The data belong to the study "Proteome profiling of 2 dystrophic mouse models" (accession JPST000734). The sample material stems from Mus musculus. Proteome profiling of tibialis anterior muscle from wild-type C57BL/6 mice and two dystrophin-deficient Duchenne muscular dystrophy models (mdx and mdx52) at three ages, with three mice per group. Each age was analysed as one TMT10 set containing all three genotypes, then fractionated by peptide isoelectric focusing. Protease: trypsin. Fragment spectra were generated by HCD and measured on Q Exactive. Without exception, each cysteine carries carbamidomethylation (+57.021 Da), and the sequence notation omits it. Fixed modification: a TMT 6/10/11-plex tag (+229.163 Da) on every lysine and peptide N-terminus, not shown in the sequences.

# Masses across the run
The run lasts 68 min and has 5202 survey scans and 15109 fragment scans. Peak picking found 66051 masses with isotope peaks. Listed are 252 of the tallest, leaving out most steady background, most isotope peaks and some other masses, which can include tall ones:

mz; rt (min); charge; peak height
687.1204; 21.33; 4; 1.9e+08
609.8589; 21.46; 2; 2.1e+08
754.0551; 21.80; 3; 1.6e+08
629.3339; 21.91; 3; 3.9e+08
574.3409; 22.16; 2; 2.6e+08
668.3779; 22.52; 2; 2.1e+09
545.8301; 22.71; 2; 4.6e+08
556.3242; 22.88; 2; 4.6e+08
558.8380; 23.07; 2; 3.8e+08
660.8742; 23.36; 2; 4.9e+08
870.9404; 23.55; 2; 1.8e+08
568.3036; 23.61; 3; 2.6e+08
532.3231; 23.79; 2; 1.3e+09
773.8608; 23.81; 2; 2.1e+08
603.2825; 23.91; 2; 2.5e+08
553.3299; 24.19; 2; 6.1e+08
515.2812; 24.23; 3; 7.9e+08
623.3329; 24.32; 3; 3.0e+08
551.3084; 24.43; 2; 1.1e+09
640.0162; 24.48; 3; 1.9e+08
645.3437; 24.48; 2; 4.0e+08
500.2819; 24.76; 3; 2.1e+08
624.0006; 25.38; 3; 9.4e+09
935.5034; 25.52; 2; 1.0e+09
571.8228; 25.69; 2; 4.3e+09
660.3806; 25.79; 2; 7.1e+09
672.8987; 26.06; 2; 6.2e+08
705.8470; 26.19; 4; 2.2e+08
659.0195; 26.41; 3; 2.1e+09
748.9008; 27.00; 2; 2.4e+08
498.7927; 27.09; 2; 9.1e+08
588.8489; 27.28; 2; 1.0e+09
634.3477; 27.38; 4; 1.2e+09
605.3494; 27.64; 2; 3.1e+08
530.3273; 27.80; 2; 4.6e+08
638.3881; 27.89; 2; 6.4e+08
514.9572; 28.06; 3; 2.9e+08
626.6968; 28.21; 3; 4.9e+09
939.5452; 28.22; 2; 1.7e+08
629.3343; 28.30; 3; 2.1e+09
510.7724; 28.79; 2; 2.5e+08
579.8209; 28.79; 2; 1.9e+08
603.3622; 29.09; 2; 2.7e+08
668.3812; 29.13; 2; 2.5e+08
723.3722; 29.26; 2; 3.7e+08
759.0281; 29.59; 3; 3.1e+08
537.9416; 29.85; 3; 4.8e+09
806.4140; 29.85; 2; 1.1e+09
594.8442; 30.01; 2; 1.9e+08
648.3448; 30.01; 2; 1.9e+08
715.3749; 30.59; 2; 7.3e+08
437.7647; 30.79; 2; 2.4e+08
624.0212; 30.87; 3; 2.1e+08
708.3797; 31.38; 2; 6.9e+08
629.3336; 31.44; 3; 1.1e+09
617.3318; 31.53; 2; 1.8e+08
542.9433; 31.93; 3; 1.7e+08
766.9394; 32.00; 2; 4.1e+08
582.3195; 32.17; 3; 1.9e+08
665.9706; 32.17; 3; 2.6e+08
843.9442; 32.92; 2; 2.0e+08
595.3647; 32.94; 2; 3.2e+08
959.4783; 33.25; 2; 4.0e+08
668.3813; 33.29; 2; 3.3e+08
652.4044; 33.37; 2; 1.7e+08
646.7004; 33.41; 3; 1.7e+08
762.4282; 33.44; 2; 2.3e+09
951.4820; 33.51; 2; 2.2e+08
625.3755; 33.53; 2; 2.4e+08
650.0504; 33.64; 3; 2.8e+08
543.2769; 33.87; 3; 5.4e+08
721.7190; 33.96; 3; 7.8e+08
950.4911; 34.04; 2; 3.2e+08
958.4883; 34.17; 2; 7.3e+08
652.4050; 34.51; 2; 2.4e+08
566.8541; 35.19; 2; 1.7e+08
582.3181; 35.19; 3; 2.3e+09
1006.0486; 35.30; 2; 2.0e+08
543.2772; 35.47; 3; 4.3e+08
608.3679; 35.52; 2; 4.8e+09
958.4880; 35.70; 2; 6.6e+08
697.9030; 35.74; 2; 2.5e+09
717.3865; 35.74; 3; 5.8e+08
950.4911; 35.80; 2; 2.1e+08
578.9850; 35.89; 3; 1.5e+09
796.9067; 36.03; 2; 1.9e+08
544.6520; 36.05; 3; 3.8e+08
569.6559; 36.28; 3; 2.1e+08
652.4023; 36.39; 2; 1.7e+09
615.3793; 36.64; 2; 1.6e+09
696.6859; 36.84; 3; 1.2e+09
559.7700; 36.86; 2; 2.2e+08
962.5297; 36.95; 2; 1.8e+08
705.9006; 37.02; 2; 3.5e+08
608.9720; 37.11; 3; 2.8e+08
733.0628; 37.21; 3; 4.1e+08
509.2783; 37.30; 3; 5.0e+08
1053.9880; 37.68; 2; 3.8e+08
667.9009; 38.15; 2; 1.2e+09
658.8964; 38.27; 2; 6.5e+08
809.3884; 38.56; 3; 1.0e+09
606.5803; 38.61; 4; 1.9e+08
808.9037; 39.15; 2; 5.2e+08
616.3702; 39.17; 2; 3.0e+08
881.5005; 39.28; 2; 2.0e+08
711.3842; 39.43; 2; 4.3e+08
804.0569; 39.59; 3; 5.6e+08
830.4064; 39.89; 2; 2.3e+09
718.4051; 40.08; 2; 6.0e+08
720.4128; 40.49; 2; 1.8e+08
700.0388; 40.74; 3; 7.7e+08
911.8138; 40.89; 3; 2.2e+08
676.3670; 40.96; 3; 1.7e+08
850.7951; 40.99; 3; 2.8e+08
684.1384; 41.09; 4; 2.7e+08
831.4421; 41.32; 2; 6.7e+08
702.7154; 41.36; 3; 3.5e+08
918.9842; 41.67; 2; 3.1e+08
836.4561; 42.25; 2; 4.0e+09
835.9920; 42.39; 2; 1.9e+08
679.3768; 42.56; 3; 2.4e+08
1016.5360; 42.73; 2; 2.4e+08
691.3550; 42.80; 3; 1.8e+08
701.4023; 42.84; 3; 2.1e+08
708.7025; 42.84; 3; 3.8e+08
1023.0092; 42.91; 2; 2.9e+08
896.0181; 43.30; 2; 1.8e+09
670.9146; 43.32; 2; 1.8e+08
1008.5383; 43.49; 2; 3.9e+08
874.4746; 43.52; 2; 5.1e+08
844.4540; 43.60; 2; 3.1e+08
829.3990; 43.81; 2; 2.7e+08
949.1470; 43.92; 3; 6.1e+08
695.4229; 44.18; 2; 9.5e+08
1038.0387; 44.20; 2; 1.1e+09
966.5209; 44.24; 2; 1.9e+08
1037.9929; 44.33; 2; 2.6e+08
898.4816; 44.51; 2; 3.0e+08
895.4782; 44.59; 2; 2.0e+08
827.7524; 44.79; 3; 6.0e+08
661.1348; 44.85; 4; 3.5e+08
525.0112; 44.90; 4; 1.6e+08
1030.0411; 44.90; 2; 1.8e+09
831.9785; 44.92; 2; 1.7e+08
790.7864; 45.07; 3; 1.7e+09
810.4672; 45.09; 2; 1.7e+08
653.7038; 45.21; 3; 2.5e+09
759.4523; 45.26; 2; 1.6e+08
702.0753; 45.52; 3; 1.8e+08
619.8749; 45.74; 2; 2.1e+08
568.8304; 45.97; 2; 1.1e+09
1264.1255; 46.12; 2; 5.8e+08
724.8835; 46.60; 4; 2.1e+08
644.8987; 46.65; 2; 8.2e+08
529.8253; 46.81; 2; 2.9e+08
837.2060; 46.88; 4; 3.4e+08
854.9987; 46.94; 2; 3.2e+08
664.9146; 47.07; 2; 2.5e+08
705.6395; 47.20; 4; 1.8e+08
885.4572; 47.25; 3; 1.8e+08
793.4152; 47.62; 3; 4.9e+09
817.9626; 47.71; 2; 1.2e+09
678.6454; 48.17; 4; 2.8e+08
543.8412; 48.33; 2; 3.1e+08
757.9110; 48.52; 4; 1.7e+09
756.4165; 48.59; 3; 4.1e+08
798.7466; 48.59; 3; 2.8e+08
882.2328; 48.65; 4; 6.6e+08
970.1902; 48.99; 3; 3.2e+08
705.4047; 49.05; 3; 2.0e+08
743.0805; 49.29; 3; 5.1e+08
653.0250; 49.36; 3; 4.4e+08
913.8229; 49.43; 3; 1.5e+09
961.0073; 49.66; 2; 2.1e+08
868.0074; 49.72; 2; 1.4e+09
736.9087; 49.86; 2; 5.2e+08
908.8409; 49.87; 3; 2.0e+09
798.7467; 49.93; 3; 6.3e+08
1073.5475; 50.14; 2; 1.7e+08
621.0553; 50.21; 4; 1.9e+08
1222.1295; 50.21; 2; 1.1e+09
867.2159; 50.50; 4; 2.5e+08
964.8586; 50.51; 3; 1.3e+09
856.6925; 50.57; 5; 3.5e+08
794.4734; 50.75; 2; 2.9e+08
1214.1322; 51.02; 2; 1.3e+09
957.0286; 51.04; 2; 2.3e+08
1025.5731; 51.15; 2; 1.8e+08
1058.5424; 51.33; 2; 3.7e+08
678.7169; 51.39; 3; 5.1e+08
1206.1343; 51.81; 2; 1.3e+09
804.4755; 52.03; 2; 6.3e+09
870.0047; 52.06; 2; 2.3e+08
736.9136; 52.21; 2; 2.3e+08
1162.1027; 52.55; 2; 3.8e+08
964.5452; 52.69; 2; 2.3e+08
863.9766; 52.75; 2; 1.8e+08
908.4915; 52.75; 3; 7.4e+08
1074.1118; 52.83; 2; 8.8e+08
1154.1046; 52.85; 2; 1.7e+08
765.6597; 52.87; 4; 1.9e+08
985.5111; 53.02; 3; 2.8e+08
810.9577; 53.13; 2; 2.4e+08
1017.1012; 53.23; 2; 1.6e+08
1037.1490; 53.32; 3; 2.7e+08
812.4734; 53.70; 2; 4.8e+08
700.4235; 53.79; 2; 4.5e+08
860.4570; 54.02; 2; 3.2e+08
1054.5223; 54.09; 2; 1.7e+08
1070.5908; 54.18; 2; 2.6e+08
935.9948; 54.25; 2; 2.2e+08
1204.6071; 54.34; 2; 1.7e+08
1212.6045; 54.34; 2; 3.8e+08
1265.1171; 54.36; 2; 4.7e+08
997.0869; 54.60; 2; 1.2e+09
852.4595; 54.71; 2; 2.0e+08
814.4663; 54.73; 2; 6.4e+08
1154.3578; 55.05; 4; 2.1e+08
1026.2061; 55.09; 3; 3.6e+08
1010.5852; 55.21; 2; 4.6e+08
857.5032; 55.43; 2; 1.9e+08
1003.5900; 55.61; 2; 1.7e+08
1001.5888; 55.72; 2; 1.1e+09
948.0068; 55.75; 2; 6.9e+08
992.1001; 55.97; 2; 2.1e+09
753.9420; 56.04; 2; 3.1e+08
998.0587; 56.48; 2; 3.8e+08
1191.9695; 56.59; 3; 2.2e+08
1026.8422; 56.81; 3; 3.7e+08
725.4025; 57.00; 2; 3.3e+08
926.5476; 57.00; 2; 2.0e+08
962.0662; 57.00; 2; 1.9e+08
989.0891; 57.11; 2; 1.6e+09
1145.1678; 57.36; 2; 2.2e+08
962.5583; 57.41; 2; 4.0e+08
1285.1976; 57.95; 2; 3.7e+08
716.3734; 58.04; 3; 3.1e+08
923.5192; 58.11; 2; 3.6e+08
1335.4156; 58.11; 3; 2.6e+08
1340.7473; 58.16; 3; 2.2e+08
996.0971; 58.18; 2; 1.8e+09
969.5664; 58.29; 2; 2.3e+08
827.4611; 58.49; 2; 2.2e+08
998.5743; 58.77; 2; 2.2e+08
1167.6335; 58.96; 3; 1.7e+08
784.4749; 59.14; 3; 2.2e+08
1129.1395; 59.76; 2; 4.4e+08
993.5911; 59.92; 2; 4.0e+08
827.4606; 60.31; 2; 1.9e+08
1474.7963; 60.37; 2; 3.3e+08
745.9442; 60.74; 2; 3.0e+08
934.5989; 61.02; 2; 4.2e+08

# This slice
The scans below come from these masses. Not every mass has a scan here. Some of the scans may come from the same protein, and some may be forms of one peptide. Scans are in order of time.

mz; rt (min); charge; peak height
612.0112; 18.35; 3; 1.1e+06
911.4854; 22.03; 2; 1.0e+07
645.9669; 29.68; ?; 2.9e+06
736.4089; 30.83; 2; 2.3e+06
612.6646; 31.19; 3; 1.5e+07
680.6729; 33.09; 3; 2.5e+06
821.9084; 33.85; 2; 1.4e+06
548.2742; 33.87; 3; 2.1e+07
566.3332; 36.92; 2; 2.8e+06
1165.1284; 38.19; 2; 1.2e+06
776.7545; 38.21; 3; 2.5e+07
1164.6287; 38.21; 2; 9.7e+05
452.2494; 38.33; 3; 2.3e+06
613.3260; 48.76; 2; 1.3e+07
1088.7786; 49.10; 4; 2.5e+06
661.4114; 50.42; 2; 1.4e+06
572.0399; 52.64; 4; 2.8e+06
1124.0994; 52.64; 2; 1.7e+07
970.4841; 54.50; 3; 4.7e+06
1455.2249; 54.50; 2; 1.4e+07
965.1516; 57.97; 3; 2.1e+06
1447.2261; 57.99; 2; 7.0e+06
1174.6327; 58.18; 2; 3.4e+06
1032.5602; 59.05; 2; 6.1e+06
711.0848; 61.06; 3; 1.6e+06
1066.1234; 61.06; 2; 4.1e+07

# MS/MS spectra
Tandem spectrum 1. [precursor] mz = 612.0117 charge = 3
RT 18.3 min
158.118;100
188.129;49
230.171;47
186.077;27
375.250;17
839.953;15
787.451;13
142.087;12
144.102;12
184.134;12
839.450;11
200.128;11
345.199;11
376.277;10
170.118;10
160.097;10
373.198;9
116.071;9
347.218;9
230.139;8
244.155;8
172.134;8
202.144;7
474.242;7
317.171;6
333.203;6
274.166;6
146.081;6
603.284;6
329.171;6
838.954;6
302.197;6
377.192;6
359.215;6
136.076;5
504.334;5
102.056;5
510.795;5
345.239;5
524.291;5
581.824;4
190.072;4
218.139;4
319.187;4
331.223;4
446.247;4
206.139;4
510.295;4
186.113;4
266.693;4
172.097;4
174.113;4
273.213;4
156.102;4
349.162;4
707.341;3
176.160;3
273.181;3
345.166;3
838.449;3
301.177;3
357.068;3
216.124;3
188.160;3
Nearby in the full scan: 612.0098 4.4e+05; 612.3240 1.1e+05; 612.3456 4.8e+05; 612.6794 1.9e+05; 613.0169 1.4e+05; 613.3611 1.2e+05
Best match: DEESKPGEQK
Estimated probability: 90%
From: Alpha-protein kinase 3 (Alpk3, Q924C5)
Fragment annotation: 376.277 is y1 | 504.334 is y2 | 787.451 is y5 | 345.199 is b1 | 474.242 is b2 | 603.284 is b3 | 524.291 is b5(2+) | 446.247 is a2 | 102.056 is imm(E) | 230.171 is whole tag

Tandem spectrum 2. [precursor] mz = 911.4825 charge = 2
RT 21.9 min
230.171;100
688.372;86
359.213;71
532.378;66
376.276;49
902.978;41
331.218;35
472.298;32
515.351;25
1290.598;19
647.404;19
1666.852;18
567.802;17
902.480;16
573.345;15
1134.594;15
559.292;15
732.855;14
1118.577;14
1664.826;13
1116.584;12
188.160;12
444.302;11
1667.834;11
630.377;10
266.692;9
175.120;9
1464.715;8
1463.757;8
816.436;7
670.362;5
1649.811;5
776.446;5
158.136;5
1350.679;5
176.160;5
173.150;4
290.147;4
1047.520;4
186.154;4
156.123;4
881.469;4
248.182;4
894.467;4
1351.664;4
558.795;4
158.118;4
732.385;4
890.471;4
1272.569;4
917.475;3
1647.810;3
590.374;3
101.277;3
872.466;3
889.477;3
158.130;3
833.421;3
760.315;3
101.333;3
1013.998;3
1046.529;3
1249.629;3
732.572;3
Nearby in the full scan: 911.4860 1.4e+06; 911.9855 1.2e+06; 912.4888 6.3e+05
Best match: ELTDQTEEDRK
Estimated probability: 75%
Not ruled out: something else (prob. 25%)
Fragment annotation: 376.276 is y1 | 532.378 is y2 | 647.404 is y3 | 776.446 is y4 | 1134.594 is y7 | 567.802 is y7(2+) | 1249.629 is y8 | 1350.679 is y9 | 1463.757 is y10 | 732.385 is y10(2+) | 359.213 is b1 | 472.298 is b2 | 573.345 is b3 | 688.372 is b4 | 816.436 is b5 | 917.475 is b6 | 1046.529 is b7 | 1290.598 is b9 | 515.351 is y2-NH3 | 630.377 is y3-NH3 | 1116.584 is y7-H2O | 558.795 is y7-H2O(2+) | 559.292 is y7-NH3(2+) | 670.362 is b4-H2O | 1272.569 is b9-H2O | 331.218 is a1 | 444.302 is a2 | 902.480 is p-H2O(2+) | 902.978 is p-NH3(2+) | 230.171 is whole tag

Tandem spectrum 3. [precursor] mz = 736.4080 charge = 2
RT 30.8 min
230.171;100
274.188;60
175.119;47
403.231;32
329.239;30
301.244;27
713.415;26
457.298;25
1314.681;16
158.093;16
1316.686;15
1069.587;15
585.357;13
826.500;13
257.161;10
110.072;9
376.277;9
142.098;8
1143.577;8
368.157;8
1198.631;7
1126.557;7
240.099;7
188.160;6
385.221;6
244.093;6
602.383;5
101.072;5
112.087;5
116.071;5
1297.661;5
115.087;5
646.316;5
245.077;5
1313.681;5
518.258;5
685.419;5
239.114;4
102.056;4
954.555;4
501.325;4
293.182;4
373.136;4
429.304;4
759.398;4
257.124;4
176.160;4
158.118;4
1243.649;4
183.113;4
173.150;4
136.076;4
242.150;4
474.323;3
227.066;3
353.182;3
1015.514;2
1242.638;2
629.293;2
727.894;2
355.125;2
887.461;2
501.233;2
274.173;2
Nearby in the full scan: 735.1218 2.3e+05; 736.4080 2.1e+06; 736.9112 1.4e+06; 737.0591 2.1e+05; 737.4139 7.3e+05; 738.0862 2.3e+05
Best match: VQQQLQDEVR
Estimated probability: 99%
From: Mitotic spindle assembly checkpoint protein MAD1 (Mad1l1, Q9WTX8)
Fragment annotation: 175.119 is y1 | 274.188 is y2 | 403.231 is y3 | 518.258 is y4 | 646.316 is y5 | 759.398 is y6 | 887.461 is y7 | 1015.514 is y8 | 1143.577 is y9 | 329.239 is b1 | 457.298 is b2 | 585.357 is b3 | 713.415 is b4 | 826.500 is b5 | 954.555 is b6 | 1069.587 is b7 | 1198.631 is b8 | 158.093 is y1-NH3 | 257.161 is y2-NH3 | 385.221 is y3-H2O | 501.233 is y4-NH3 | 629.293 is y5-NH3 | 1126.557 is y9-NH3 | 301.244 is a1 | 429.304 is a2 | 685.419 is a4 | 727.894 is p-NH3(2+) | 227.066 is int DE-H2O | 242.150 is int QL | 244.093 is int QD | 245.077 is int DE | 257.124 is int QQ | 355.125 is int QDE-H2O | 373.136 is int QDE | 101.072 is imm(Q) | 102.056 is imm(E) | 112.087 is imm(R-NH3) | 230.171 is whole tag

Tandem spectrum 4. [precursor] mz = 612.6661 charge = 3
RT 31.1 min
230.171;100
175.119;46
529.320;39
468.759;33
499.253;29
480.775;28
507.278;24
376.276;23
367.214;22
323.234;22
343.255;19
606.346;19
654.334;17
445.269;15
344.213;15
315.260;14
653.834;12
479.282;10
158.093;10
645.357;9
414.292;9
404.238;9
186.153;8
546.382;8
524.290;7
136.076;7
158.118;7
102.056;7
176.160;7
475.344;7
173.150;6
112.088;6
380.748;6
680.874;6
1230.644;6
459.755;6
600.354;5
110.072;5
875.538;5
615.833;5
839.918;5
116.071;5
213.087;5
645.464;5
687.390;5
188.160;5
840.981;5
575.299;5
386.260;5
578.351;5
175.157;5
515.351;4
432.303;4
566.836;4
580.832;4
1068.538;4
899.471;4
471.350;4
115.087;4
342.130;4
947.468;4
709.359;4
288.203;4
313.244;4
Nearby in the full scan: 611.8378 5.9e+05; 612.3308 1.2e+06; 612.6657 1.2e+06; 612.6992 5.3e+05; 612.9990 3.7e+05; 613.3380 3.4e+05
Best match: NYVPEDEDLKR
Estimated probability: 90%
From: Coiled-coil domain-containing protein 12 (Ccdc12, Q8R344)
Fragment annotation: 175.119 is y1 | 645.464 is y3 | 323.234 is y3(2+) | 380.748 is y4(2+) | 445.269 is y5(2+) | 1230.644 is y8 | 615.833 is y8(2+) | 344.213 is b1 | 507.278 is b2 | 606.346 is b3 | 947.468 is b6 | 158.093 is y1-NH3 | 515.351 is y2-NH3 | 479.282 is a2 | 578.351 is a3 | 342.130 is int PED | 102.056 is imm(E) | 112.088 is imm(R-NH3) | 136.076 is imm(Y) | 230.171 is whole tag

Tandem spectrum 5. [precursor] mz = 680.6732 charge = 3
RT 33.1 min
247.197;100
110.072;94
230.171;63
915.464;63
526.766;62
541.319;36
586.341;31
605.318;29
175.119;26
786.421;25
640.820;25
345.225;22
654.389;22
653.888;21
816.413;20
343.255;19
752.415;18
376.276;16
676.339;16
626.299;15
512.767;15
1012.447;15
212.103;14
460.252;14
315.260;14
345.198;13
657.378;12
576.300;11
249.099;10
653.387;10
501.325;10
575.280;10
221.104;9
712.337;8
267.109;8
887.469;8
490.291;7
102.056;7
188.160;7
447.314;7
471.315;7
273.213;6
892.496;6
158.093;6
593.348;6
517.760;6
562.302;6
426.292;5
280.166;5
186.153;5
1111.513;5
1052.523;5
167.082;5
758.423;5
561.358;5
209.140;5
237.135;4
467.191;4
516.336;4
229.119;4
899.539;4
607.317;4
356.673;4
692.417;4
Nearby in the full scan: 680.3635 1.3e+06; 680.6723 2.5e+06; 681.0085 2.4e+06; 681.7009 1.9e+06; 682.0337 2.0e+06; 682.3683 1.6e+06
Best match: IM[+15.9949]DPNIVGNEHDDVAR
Estimated probability: 75%
Not ruled out: something else (prob. 25%)
Fragment annotation: 175.119 is y1 | 345.225 is y3 | 460.252 is y4 | 575.280 is y5 | 712.337 is y6 | 356.673 is y6(2+) | 1012.447 is y9 | 1111.513 is y10 | 343.255 is b1 | 490.291 is b2 | 605.318 is b3 | 816.413 is b5 | 158.093 is y1-NH3 | 426.292 is b2-CH4SO | 541.319 is b3-CH4SO | 752.415 is b5-CH4SO | 315.260 is a1 | 467.191 is int HDDV | 102.056 is imm(E) | 110.072 is imm(H) | 230.171 is whole tag

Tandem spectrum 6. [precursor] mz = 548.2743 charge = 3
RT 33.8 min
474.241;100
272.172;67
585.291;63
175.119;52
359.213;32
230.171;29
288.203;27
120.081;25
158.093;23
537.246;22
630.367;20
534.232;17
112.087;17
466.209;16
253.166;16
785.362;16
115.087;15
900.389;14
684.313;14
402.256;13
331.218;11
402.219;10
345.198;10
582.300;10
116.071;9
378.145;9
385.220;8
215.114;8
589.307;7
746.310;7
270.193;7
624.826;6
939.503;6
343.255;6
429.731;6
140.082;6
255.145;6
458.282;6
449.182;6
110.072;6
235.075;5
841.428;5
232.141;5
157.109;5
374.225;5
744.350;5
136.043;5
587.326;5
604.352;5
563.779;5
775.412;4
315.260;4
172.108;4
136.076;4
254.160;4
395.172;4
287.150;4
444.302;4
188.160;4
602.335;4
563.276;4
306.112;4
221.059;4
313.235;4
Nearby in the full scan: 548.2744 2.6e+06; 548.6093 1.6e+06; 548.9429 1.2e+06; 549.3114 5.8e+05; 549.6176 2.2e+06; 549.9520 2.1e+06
Best match: EDLRDTFAAM[+31.9898]GR
Estimated probability: 90%
From: Myosin regulatory light chain 11 (Myl11, P97457)
Fragment annotation: 175.119 is y1 | 232.141 is y2 | 395.172 is y3 | 466.209 is y4 | 537.246 is y5 | 684.313 is y6 | 785.362 is y7 | 900.389 is y8 | 585.291 is y10(2+) | 359.213 is b1 | 474.241 is b2 | 587.326 is b3 | 429.731 is b5(2+) | 589.307 is b8(2+) | 624.826 is b9(2+) | 157.109 is y1-H2O | 158.093 is y1-NH3 | 215.114 is y2-NH3 | 378.145 is y3-NH3 | 449.182 is y4-NH3 | 841.428 is b5-NH3 | 331.218 is a1 | 221.059 is int M[+31.9898]G | 235.075 is int AM[+31.9898] | 270.193 is int LR | 306.112 is int AAM[+31.9898] | 385.220 is int DLR | 112.087 is imm(R-NH3) | 120.081 is imm(F) | 230.171 is whole tag

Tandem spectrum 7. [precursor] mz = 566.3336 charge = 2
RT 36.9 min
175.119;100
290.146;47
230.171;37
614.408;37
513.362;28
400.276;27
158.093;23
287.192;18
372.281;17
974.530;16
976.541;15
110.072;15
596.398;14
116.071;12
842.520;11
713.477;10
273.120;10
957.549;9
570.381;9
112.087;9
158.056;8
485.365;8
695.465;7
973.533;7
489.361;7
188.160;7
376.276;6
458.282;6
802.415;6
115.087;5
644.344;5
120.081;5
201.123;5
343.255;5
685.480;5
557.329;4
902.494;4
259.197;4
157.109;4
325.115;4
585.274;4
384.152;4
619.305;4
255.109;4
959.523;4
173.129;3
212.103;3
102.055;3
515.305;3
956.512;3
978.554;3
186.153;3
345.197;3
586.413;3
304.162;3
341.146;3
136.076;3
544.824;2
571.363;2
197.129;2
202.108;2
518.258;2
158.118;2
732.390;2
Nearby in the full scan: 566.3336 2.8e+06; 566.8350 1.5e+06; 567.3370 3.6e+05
Best match: GLLTVEDR
Estimated probability: 99%
From: Interferon-induced helicase C domain-containing protein 1 (Ifih1, Q8R5F7)
Fragment annotation: 175.119 is y1 | 290.146 is y2 | 518.258 is y4 | 619.305 is y5 | 732.390 is y6 | 287.192 is b1 | 400.276 is b2 | 513.362 is b3 | 614.408 is b4 | 713.477 is b5 | 842.520 is b6 | 957.549 is b7 | 157.109 is y1-H2O | 158.093 is y1-NH3 | 273.120 is y2-NH3 | 596.398 is b4-H2O | 695.465 is b5-H2O | 259.197 is a1 | 372.281 is a2 | 485.365 is a3 | 586.413 is a4 | 685.480 is a5 | 557.329 is p-H2O(2+) | 173.129 is int TV-CO | 201.123 is int TV | 102.055 is imm(E) | 112.087 is imm(R-NH3) | 230.171 is whole tag

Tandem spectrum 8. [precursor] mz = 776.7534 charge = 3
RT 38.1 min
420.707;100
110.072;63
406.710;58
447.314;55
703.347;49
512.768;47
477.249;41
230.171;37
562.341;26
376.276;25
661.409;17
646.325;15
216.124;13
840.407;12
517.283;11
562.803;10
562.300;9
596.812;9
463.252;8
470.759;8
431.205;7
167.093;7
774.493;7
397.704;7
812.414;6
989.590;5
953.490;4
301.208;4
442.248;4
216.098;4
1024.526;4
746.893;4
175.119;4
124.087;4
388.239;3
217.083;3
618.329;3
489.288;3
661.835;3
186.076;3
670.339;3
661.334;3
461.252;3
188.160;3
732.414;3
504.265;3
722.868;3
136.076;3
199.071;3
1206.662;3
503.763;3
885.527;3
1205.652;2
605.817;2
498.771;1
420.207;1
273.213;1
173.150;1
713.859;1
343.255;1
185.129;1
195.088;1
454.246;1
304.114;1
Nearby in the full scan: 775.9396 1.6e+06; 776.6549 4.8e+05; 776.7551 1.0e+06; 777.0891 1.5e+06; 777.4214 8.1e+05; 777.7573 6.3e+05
Best match: ASEEGHLAVSESQLVDAK
Estimated probability: 99%
From: Solute carrier family 41 member 3 (Slc41a3, Q921R8)
Fragment annotation: 376.276 is y1 | 447.314 is y2 | 562.341 is y3 | 661.409 is y4 | 774.493 is y5 | 989.590 is y7 | 1205.652 is y9 | 301.208 is b1 | 388.239 is b2 | 517.283 is b3 | 646.325 is b4 | 703.347 is b5 | 840.407 is b6 | 420.707 is b6(2+) | 953.490 is b7 | 477.249 is b7(2+) | 1024.526 is b8 | 512.768 is b8(2+) | 562.300 is b9(2+) | 605.817 is b10(2+) | 670.339 is b11(2+) | 713.859 is b12(2+) | 885.527 is y6-NH3 | 503.763 is b8-H2O(2+) | 596.812 is b10-H2O(2+) | 661.334 is b11-H2O(2+) | 273.213 is a1 | 489.288 is a3 | 618.329 is a4 | 812.414 is a6 | 167.093 is int GH-CO | 185.129 is int LA | 195.088 is int GH | 199.071 is int SE-H2O | 216.098 is int SQ | 217.083 is int SE | 304.114 is int SES | 110.072 is imm(H) | 230.171 is whole tag | 504.265 is b8-H2O(2+) isotope | 562.803 is b9(2+) isotope | 661.835 is b11-H2O(2+) isotope

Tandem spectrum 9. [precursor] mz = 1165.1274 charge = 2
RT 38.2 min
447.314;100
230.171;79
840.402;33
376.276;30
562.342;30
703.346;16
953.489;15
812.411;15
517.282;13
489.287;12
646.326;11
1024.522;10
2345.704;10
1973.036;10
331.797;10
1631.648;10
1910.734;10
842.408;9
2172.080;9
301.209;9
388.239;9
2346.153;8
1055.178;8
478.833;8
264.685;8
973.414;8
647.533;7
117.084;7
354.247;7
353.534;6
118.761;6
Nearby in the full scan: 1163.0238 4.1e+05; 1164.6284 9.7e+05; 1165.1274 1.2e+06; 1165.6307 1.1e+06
Best match: ASEEGHLAVSESQLVDAK with an M+1 precursor
Estimated probability: 98%
From: Solute carrier family 41 member 3 (Slc41a3, Q921R8)
Fragment annotation: 376.276 is y1 | 447.314 is y2 | 562.342 is y3 | 301.209 is b1 | 388.239 is b2 | 517.282 is b3 | 646.326 is b4 | 703.346 is b5 | 840.402 is b6 | 953.489 is b7 | 1024.522 is b8 | 489.287 is a3 | 812.411 is a6 | 230.171 is whole tag

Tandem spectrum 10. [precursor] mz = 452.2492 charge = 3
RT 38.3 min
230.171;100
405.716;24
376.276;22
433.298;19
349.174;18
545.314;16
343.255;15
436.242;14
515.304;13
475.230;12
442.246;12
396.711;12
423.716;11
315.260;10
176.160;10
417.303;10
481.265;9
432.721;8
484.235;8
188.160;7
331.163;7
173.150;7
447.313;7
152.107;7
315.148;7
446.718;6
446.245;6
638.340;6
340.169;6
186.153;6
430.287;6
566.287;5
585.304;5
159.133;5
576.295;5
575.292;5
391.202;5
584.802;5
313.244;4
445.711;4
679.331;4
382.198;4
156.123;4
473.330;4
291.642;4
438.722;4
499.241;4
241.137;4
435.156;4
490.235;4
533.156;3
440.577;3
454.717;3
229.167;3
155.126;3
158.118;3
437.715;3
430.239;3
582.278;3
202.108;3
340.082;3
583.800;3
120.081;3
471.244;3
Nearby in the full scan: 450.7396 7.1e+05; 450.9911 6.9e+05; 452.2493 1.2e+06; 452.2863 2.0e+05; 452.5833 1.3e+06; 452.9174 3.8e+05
Best match: LSDIPEGK plus a calcium ion in place of two protons (+37.947 Da), site not determined
Estimated probability: 90%
From: Cytochrome b-c1 complex subunit Rieske, mitochondrial (Uqcrfs1, Q9CR68)
Fragment annotation: 376.276 is y1 | 433.298 is y2 | 349.174 is y4(2+) | 405.716 is y5(2+) | 343.255 is b1 | 430.287 is b2 | 545.314 is b3 | 582.278 is y3-H2O | 291.642 is y3-H2O(2+) | 679.331 is y4-H2O | 340.169 is y4-H2O(2+) | 396.711 is y5-H2O(2+) | 454.717 is y6-NH3(2+) | 315.260 is a1 | 446.245 is p-H2O(3+) | 435.156 is int IPE[+37.9469]G | 230.171 is whole tag

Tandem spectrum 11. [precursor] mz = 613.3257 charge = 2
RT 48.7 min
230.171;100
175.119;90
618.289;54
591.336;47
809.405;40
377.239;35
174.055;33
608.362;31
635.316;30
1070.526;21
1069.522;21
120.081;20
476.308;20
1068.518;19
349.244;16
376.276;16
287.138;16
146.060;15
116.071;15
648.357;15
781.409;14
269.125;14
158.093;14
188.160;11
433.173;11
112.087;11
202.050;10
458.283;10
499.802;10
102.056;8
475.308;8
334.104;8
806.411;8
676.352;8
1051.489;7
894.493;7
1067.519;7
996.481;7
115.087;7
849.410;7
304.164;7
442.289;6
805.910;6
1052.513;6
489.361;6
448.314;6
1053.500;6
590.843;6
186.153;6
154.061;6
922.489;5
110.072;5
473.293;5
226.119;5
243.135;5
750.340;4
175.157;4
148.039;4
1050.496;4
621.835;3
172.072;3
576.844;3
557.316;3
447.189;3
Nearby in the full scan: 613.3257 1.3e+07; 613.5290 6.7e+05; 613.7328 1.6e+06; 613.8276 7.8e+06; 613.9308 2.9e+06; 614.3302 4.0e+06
Best match: FVDW[+31.9898]IER
Estimated probability: 90%
From: Plasminogen (Plg, P20918)
Fragment annotation: 175.119 is y1 | 304.164 is y2 | 635.316 is y4 | 750.340 is y5 | 849.410 is y6 | 377.239 is b1 | 476.308 is b2 | 591.336 is b3 | 809.405 is b4 | 922.489 is b5 | 158.093 is y1-NH3 | 287.138 is y2-NH3 | 618.289 is y4-NH3 | 349.244 is a1 | 448.314 is a2 | 781.409 is a4 | 894.493 is a5 | 243.135 is int IE | 334.104 is int DW[+31.9898] | 433.173 is int VDW[+31.9898] | 447.189 is int DW[+31.9898]I | 102.056 is imm(E) | 112.087 is imm(R-NH3) | 120.081 is imm(F) | 230.171 is whole tag

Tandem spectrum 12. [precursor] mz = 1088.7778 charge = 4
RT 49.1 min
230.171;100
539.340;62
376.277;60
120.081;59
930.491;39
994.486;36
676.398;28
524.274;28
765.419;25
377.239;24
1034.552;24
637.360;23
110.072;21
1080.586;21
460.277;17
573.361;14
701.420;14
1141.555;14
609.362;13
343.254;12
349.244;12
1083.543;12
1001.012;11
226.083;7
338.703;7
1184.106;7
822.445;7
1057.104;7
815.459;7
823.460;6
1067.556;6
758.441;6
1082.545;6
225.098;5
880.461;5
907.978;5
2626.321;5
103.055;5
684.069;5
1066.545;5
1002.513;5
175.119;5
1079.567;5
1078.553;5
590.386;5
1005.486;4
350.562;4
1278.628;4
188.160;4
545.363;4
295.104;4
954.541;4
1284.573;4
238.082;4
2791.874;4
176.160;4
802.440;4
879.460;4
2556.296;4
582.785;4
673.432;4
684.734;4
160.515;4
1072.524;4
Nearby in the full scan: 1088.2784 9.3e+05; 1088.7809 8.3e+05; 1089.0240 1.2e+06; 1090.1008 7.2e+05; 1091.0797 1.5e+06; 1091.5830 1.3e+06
Best match: no confident match

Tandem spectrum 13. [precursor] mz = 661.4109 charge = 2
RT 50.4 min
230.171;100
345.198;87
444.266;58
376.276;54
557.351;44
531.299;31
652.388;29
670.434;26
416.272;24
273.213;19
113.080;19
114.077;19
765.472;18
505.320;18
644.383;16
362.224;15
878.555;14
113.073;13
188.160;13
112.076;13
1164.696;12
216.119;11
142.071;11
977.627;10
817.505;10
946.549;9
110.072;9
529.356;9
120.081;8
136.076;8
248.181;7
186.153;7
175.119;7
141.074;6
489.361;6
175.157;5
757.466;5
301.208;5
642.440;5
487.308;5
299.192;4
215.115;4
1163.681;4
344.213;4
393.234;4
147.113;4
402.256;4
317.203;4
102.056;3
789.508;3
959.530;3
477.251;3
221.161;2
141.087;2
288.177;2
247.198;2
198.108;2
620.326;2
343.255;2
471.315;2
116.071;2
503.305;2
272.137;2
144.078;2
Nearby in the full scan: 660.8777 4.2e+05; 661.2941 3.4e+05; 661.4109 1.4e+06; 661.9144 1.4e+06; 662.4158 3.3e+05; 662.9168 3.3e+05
Best match: DVILFEK
Estimated probability: 99%
From: Plasminogen (Plg, P20918)
Fragment annotation: 376.276 is y1 | 505.320 is y2 | 652.388 is y3 | 765.472 is y4 | 878.555 is y5 | 977.627 is y6 | 345.198 is b1 | 444.266 is b2 | 557.351 is b3 | 670.434 is b4 | 817.505 is b5 | 946.549 is b6 | 487.308 is y2-H2O | 317.203 is a1 | 416.272 is a2 | 529.356 is a3 | 642.440 is a4 | 789.508 is a5 | 102.056 is imm(E) | 120.081 is imm(F) | 230.171 is whole tag

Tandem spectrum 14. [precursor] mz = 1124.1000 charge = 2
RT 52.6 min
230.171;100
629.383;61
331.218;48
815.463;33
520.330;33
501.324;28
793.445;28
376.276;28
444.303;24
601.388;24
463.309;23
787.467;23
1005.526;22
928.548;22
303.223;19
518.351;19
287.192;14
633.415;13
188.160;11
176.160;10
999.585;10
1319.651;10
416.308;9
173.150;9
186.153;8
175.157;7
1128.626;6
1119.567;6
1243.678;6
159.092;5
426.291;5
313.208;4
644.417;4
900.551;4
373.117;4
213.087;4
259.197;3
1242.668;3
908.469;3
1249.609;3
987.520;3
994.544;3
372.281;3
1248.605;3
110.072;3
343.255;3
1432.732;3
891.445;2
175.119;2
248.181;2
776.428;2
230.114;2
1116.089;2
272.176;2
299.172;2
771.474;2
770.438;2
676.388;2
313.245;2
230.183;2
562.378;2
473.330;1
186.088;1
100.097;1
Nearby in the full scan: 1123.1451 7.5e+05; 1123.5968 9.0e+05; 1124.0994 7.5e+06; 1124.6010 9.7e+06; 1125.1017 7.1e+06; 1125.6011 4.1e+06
Best match: TLGQWIAENPDCLGSK
Estimated probability: 99%
From: Mannose-6-phosphate isomerase (Mpi, Q924M7)
Fragment annotation: 376.276 is y1 | 463.309 is y2 | 520.330 is y3 | 633.415 is y4 | 793.445 is y5 | 908.469 is y6 | 1005.526 is y7 | 1119.567 is y8 | 1248.605 is y9 | 1319.651 is y10 | 1432.732 is y11 | 331.218 is b1 | 444.303 is b2 | 501.324 is b3 | 629.383 is b4 | 815.463 is b5 | 928.548 is b6 | 999.585 is b7 | 1128.626 is b8 | 1242.668 is b9 | 891.445 is y6-NH3 | 987.520 is y7-H2O | 426.291 is b2-H2O | 303.223 is a1 | 416.308 is a2 | 473.330 is a3 | 601.388 is a4 | 787.467 is a5 | 900.551 is a6 | 186.088 is int GQ | 213.087 is int PD | 299.172 is int LGQ | 373.117 is int PDC | 159.092 is imm(W) | 230.171 is whole tag | 1249.609 is y9 isotope

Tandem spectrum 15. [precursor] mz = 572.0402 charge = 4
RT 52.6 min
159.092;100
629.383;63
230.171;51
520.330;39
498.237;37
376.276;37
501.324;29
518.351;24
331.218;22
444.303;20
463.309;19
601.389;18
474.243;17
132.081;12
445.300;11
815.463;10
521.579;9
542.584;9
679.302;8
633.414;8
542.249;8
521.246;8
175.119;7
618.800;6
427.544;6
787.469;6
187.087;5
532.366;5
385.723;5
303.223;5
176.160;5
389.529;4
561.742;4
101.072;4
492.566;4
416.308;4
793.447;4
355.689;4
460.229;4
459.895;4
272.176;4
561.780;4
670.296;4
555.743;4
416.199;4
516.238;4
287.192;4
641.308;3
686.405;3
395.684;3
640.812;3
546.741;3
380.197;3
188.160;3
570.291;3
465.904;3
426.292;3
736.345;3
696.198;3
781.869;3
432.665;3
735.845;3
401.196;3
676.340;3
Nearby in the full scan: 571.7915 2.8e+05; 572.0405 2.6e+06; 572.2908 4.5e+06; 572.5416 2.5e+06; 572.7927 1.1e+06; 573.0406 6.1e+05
Relative to scan 14, the neutral mass is about 37.95 Da heavier. Shared peaks include scan 14's b3, b4, b5, y1, y2, y3, y4 and y5.
Best match: TLGQWIAENPDCLGSK, carrying a calcium ion in place of two protons (+37.947 Da) at an undetermined site
Estimated probability: 90%
From: Mannose-6-phosphate isomerase (Mpi, Q924M7)
Fragment annotation: 376.276 is y1 | 463.309 is y2 | 520.330 is y3 | 633.414 is y4 | 793.447 is y5 | 679.302 is y10(2+) | 735.845 is y11(2+) | 331.218 is b1 | 444.303 is b2 | 501.324 is b3 | 629.383 is b4 | 815.463 is b5 | 445.300 is y2-H2O | 670.296 is y10-H2O(2+) | 426.292 is b2-H2O | 303.223 is a1 | 416.308 is a2 | 601.389 is a4 | 787.469 is a5 | 101.072 is imm(Q) | 159.092 is imm(W) | 230.171 is whole tag | 736.345 is y11(2+) isotope

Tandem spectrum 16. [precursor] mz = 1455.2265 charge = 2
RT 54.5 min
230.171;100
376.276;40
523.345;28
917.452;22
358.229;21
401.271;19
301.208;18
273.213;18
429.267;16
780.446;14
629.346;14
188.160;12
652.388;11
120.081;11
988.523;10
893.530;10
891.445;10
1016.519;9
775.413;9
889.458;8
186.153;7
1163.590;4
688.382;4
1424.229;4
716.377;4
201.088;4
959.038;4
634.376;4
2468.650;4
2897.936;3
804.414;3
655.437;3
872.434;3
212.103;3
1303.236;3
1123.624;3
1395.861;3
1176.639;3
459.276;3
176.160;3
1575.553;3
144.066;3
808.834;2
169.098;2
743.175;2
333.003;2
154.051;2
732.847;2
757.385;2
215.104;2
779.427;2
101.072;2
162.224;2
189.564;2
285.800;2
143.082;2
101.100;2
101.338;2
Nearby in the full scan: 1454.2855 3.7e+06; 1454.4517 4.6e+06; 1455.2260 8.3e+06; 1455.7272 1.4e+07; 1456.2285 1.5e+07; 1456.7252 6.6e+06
Best match: AGAE[+14.0157]GSSNVFSM[+15.9949]FDQTQIQEFK
Estimated probability: 90%
From: Myosin regulatory light chain 11 (Myl11, P97457)
Fragment annotation: 376.276 is y1 | 523.345 is y2 | 652.388 is y3 | 780.446 is y4 | 893.530 is y5 | 301.208 is b1 | 358.229 is b2 | 429.267 is b3 | 629.346 is b5 | 716.377 is b6 | 917.452 is b8 | 1016.519 is b9 | 1163.590 is b10 | 634.376 is y3-H2O | 273.213 is a1 | 401.271 is a3 | 688.382 is a6 | 889.458 is a8 | 988.523 is a9 | 201.088 is int E[+14.0157]G | 215.104 is int AE[+14.0157] | 101.072 is imm(Q) | 120.081 is imm(F) | 230.171 is whole tag

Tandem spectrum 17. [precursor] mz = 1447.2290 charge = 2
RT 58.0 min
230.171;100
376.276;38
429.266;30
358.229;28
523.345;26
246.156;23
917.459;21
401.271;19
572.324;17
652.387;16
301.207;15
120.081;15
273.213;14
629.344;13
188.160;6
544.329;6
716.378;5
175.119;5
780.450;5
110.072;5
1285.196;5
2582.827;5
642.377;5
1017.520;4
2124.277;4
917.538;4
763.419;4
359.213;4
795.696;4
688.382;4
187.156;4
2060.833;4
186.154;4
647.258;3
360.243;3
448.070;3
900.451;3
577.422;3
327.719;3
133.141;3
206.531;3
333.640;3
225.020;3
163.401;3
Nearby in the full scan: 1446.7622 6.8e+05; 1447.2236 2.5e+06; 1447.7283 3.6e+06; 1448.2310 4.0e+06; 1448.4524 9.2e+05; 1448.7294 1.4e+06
Relative to scan 16, the neutral mass is about 15.99 Da lighter. The peaks in common include scan 16's b3, b5, b6, b8, y1, y2, y3 and y4.
Best match: AGAE[+14.0157]GSSNVFSMFDQTQIQEFK
Estimated probability: 90%
From: Myosin regulatory light chain 11 (Myl11, P97457)
Fragment annotation: 376.276 is y1 | 523.345 is y2 | 652.387 is y3 | 780.450 is y4 | 301.207 is b1 | 358.229 is b2 | 429.266 is b3 | 572.324 is b4 | 629.344 is b5 | 716.378 is b6 | 917.459 is b8 | 763.419 is y4-NH3 | 273.213 is a1 | 401.271 is a3 | 544.329 is a4 | 688.382 is a6 | 120.081 is imm(F) | 230.171 is whole tag

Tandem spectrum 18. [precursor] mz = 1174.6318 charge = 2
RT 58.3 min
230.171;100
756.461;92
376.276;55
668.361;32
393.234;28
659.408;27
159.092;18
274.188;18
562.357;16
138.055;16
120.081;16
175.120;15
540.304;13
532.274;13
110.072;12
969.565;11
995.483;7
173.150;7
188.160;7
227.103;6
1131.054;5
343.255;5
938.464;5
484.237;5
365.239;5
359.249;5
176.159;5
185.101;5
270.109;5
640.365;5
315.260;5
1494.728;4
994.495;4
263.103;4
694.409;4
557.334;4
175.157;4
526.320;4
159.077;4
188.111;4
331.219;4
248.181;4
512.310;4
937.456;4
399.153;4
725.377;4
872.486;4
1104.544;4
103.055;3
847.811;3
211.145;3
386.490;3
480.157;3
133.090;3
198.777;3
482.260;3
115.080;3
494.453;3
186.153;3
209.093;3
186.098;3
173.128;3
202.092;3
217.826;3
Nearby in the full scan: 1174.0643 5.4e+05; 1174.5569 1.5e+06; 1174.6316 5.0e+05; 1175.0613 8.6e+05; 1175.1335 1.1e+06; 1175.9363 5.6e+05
Best match: YFQPGDEVWAAVPPWK
Estimated probability: 85%
Not ruled out: something else (prob. 15%)
From: NAD(P)H oxidoreductase RTN4IP1, mitochondrial (Rtn4ip1, Q924D0)
Fragment annotation: 376.276 is y1 | 562.357 is y2 | 659.408 is y3 | 756.461 is y4 | 393.234 is b1 | 540.304 is b2 | 668.361 is b3 | 937.456 is b6 | 359.249 is y1-NH3 | 365.239 is a1 | 512.310 is a2 | 640.365 is a3 | 270.109 is int PGD | 399.153 is int PGDE | 120.081 is imm(F) | 159.092 is imm(W) | 230.171 is whole tag

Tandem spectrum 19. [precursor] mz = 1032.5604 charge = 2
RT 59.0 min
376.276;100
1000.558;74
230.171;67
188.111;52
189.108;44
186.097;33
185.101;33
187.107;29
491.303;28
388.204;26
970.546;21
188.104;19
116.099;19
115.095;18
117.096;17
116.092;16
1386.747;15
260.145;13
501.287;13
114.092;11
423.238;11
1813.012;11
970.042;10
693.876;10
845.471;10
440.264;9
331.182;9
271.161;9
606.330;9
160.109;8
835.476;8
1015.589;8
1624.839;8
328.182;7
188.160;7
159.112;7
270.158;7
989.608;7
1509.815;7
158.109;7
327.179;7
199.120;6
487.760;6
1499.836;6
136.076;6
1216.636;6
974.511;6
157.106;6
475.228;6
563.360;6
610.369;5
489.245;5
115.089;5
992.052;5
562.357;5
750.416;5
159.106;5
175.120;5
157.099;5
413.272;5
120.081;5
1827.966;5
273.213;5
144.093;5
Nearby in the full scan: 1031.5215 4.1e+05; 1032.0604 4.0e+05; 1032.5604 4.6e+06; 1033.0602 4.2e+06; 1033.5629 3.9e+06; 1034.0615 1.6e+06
Best match: not identified

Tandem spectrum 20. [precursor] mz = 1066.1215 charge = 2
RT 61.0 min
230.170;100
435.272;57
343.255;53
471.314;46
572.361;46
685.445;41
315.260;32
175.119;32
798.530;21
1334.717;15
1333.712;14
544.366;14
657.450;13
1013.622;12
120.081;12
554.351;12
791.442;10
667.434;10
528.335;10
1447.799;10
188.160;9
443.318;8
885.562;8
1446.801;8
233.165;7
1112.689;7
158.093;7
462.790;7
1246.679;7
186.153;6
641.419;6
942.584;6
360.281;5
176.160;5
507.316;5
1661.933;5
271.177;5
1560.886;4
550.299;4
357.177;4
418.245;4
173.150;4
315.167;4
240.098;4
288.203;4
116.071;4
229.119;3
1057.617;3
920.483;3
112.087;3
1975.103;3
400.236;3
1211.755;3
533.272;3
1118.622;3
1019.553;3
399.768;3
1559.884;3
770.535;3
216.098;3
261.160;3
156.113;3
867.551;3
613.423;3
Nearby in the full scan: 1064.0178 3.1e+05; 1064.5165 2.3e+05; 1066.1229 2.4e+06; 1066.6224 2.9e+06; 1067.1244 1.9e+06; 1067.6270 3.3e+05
Best match: LQTLISGAVVEQLDFLR
Estimated probability: 99%
From: Phosphorylase b kinase regulatory subunit beta (Phkb, Q7TSH2)
Fragment annotation: 175.119 is y1 | 288.203 is y2 | 435.272 is y3 | 550.299 is y4 | 791.442 is y6 | 920.483 is y7 | 1019.553 is y8 | 1118.622 is y9 | 1246.679 is y11 | 1333.712 is y12 | 1446.801 is y13 | 1559.884 is y14 | 343.255 is b1 | 471.314 is b2 | 572.361 is b3 | 685.445 is b4 | 798.530 is b5 | 885.562 is b6 | 942.584 is b7 | 1013.622 is b8 | 1112.689 is b9 | 1211.755 is b10 | 158.093 is y1-NH3 | 271.177 is y2-NH3 | 418.245 is y3-NH3 | 533.272 is y4-NH3 | 554.351 is b3-H2O | 667.434 is b4-H2O | 867.551 is b6-H2O | 315.260 is a1 | 443.318 is a2 | 544.366 is a3 | 657.450 is a4 | 770.535 is a5 | 1057.617 is p-NH3(2+) | 216.098 is int SGA | 229.119 is int VE | 233.165 is int FL-CO | 261.160 is int FL | 315.167 is int SGAV | 357.177 is int VEQ | 112.087 is imm(R-NH3) | 120.081 is imm(F) | 230.170 is whole tag | 1334.717 is y12 isotope | 1447.799 is y13 isotope | 1560.886 is y14 isotope

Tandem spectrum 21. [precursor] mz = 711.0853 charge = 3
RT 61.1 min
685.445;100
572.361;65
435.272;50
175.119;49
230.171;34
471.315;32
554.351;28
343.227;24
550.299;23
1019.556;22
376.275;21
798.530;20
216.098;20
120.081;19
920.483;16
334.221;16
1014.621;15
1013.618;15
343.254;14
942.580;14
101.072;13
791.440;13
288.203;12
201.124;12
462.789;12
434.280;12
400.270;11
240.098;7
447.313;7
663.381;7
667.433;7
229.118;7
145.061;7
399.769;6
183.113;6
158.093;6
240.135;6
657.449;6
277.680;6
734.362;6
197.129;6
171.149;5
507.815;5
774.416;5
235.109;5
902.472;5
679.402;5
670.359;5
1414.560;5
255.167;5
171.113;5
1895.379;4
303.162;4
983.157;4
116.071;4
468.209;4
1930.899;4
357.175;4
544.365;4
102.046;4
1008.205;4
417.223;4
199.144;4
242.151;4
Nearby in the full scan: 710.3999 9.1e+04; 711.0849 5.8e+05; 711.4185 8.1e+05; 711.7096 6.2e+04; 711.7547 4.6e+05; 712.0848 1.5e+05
Same neutral mass as scan 20, in a different charge state and at about the same time. The peaks in common include scan 20's b8, y1, y2, y3, y4, y6, y7 and y8.
Best match: LQTLISGAVVEQLDFLR
Estimated probability: 99%
From: Phosphorylase b kinase regulatory subunit beta (Phkb, Q7TSH2)
Fragment annotation: 175.119 is y1 | 288.203 is y2 | 435.272 is y3 | 550.299 is y4 | 663.381 is y5 | 791.440 is y6 | 920.483 is y7 | 1019.556 is y8 | 343.254 is b1 | 471.315 is b2 | 572.361 is b3 | 685.445 is b4 | 798.530 is b5 | 942.580 is b7 | 1013.618 is b8 | 158.093 is y1-NH3 | 774.416 is y6-NH3 | 902.472 is y7-H2O | 554.351 is b3-H2O | 667.433 is b4-H2O | 544.365 is a3 | 657.449 is a4 | 145.061 is int SG | 171.113 is int AV | 171.149 is int VV-CO | 183.113 is int IS-H2O | 199.144 is int VV | 201.124 is int IS | 216.098 is int SGA | 229.118 is int VE | 242.151 is int QL | 357.175 is int VEQ | 101.072 is imm(Q) | 120.081 is imm(F) | 230.171 is whole tag | 1014.621 is b8 isotope

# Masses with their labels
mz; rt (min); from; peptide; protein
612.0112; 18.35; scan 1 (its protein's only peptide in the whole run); DEESKPGEQK; Alpk3 (rests on one peptide)
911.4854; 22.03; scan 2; ELTDQTEEDRK (uncertain); -
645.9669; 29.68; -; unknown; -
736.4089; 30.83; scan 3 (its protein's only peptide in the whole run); VQQQLQDEVR; Mad1l1 (rests on one peptide)
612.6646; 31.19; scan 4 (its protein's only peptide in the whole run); NYVPEDEDLKR; Ccdc12 (rests on one peptide)
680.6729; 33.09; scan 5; IM[+15.9949]DPNIVGNEHDDVAR (uncertain); -
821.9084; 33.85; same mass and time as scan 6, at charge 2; EDLRDTFAAM[+31.9898]GR; Myl11
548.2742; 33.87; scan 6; EDLRDTFAAM[+31.9898]GR; Myl11
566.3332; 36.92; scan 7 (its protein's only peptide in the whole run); GLLTVEDR; Ifih1 (rests on one peptide)
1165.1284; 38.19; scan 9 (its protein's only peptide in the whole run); ASEEGHLAVSESQLVDAK with an M+1 precursor; Slc41a3 (rests on one peptide)
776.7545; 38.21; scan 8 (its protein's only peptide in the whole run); ASEEGHLAVSESQLVDAK; Slc41a3 (rests on one peptide)
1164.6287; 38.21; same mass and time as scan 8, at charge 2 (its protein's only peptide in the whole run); ASEEGHLAVSESQLVDAK; Slc41a3 (rests on one peptide)
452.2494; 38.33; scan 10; LSDIPEGK plus a calcium ion in place of two protons (+37.947 Da), site not determined; Uqcrfs1
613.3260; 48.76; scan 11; FVDW[+31.9898]IER; Plg
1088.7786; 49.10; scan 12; unknown; -
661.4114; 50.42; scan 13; DVILFEK; Plg
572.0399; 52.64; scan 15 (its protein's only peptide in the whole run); TLGQWIAENPDCLGSK + a calcium ion in place of two protons (+37.947 Da) (site open); Mpi (rests on one peptide)
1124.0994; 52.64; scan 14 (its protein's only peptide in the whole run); TLGQWIAENPDCLGSK; Mpi (rests on one peptide)
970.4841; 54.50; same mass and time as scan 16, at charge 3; AGAE[+14.0157]GSSNVFSM[+15.9949]FDQTQIQEFK; Myl11
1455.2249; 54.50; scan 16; AGAE[+14.0157]GSSNVFSM[+15.9949]FDQTQIQEFK; Myl11
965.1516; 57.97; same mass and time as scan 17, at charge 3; AGAE[+14.0157]GSSNVFSMFDQTQIQEFK; Myl11
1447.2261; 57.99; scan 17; AGAE[+14.0157]GSSNVFSMFDQTQIQEFK; Myl11
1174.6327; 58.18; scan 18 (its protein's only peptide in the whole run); YFQPGDEVWAAVPPWK; Rtn4ip1 (rests on one peptide)
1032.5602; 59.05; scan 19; unknown; -
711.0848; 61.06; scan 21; LQTLISGAVVEQLDFLR; Phkb
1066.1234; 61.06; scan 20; LQTLISGAVVEQLDFLR; Phkb

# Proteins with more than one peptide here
- Scans 6, 16 and 17: 2 peptides of Myosin regulatory light chain 11 (Myl11, P97457). These scans cover residues 10-31 and 48-59 of its 169 residues.
- Scans 11 and 13: 2 peptides of Plasminogen (Plg, P20918). These scans cover residues 90-96 and 801-807 of its 812 residues.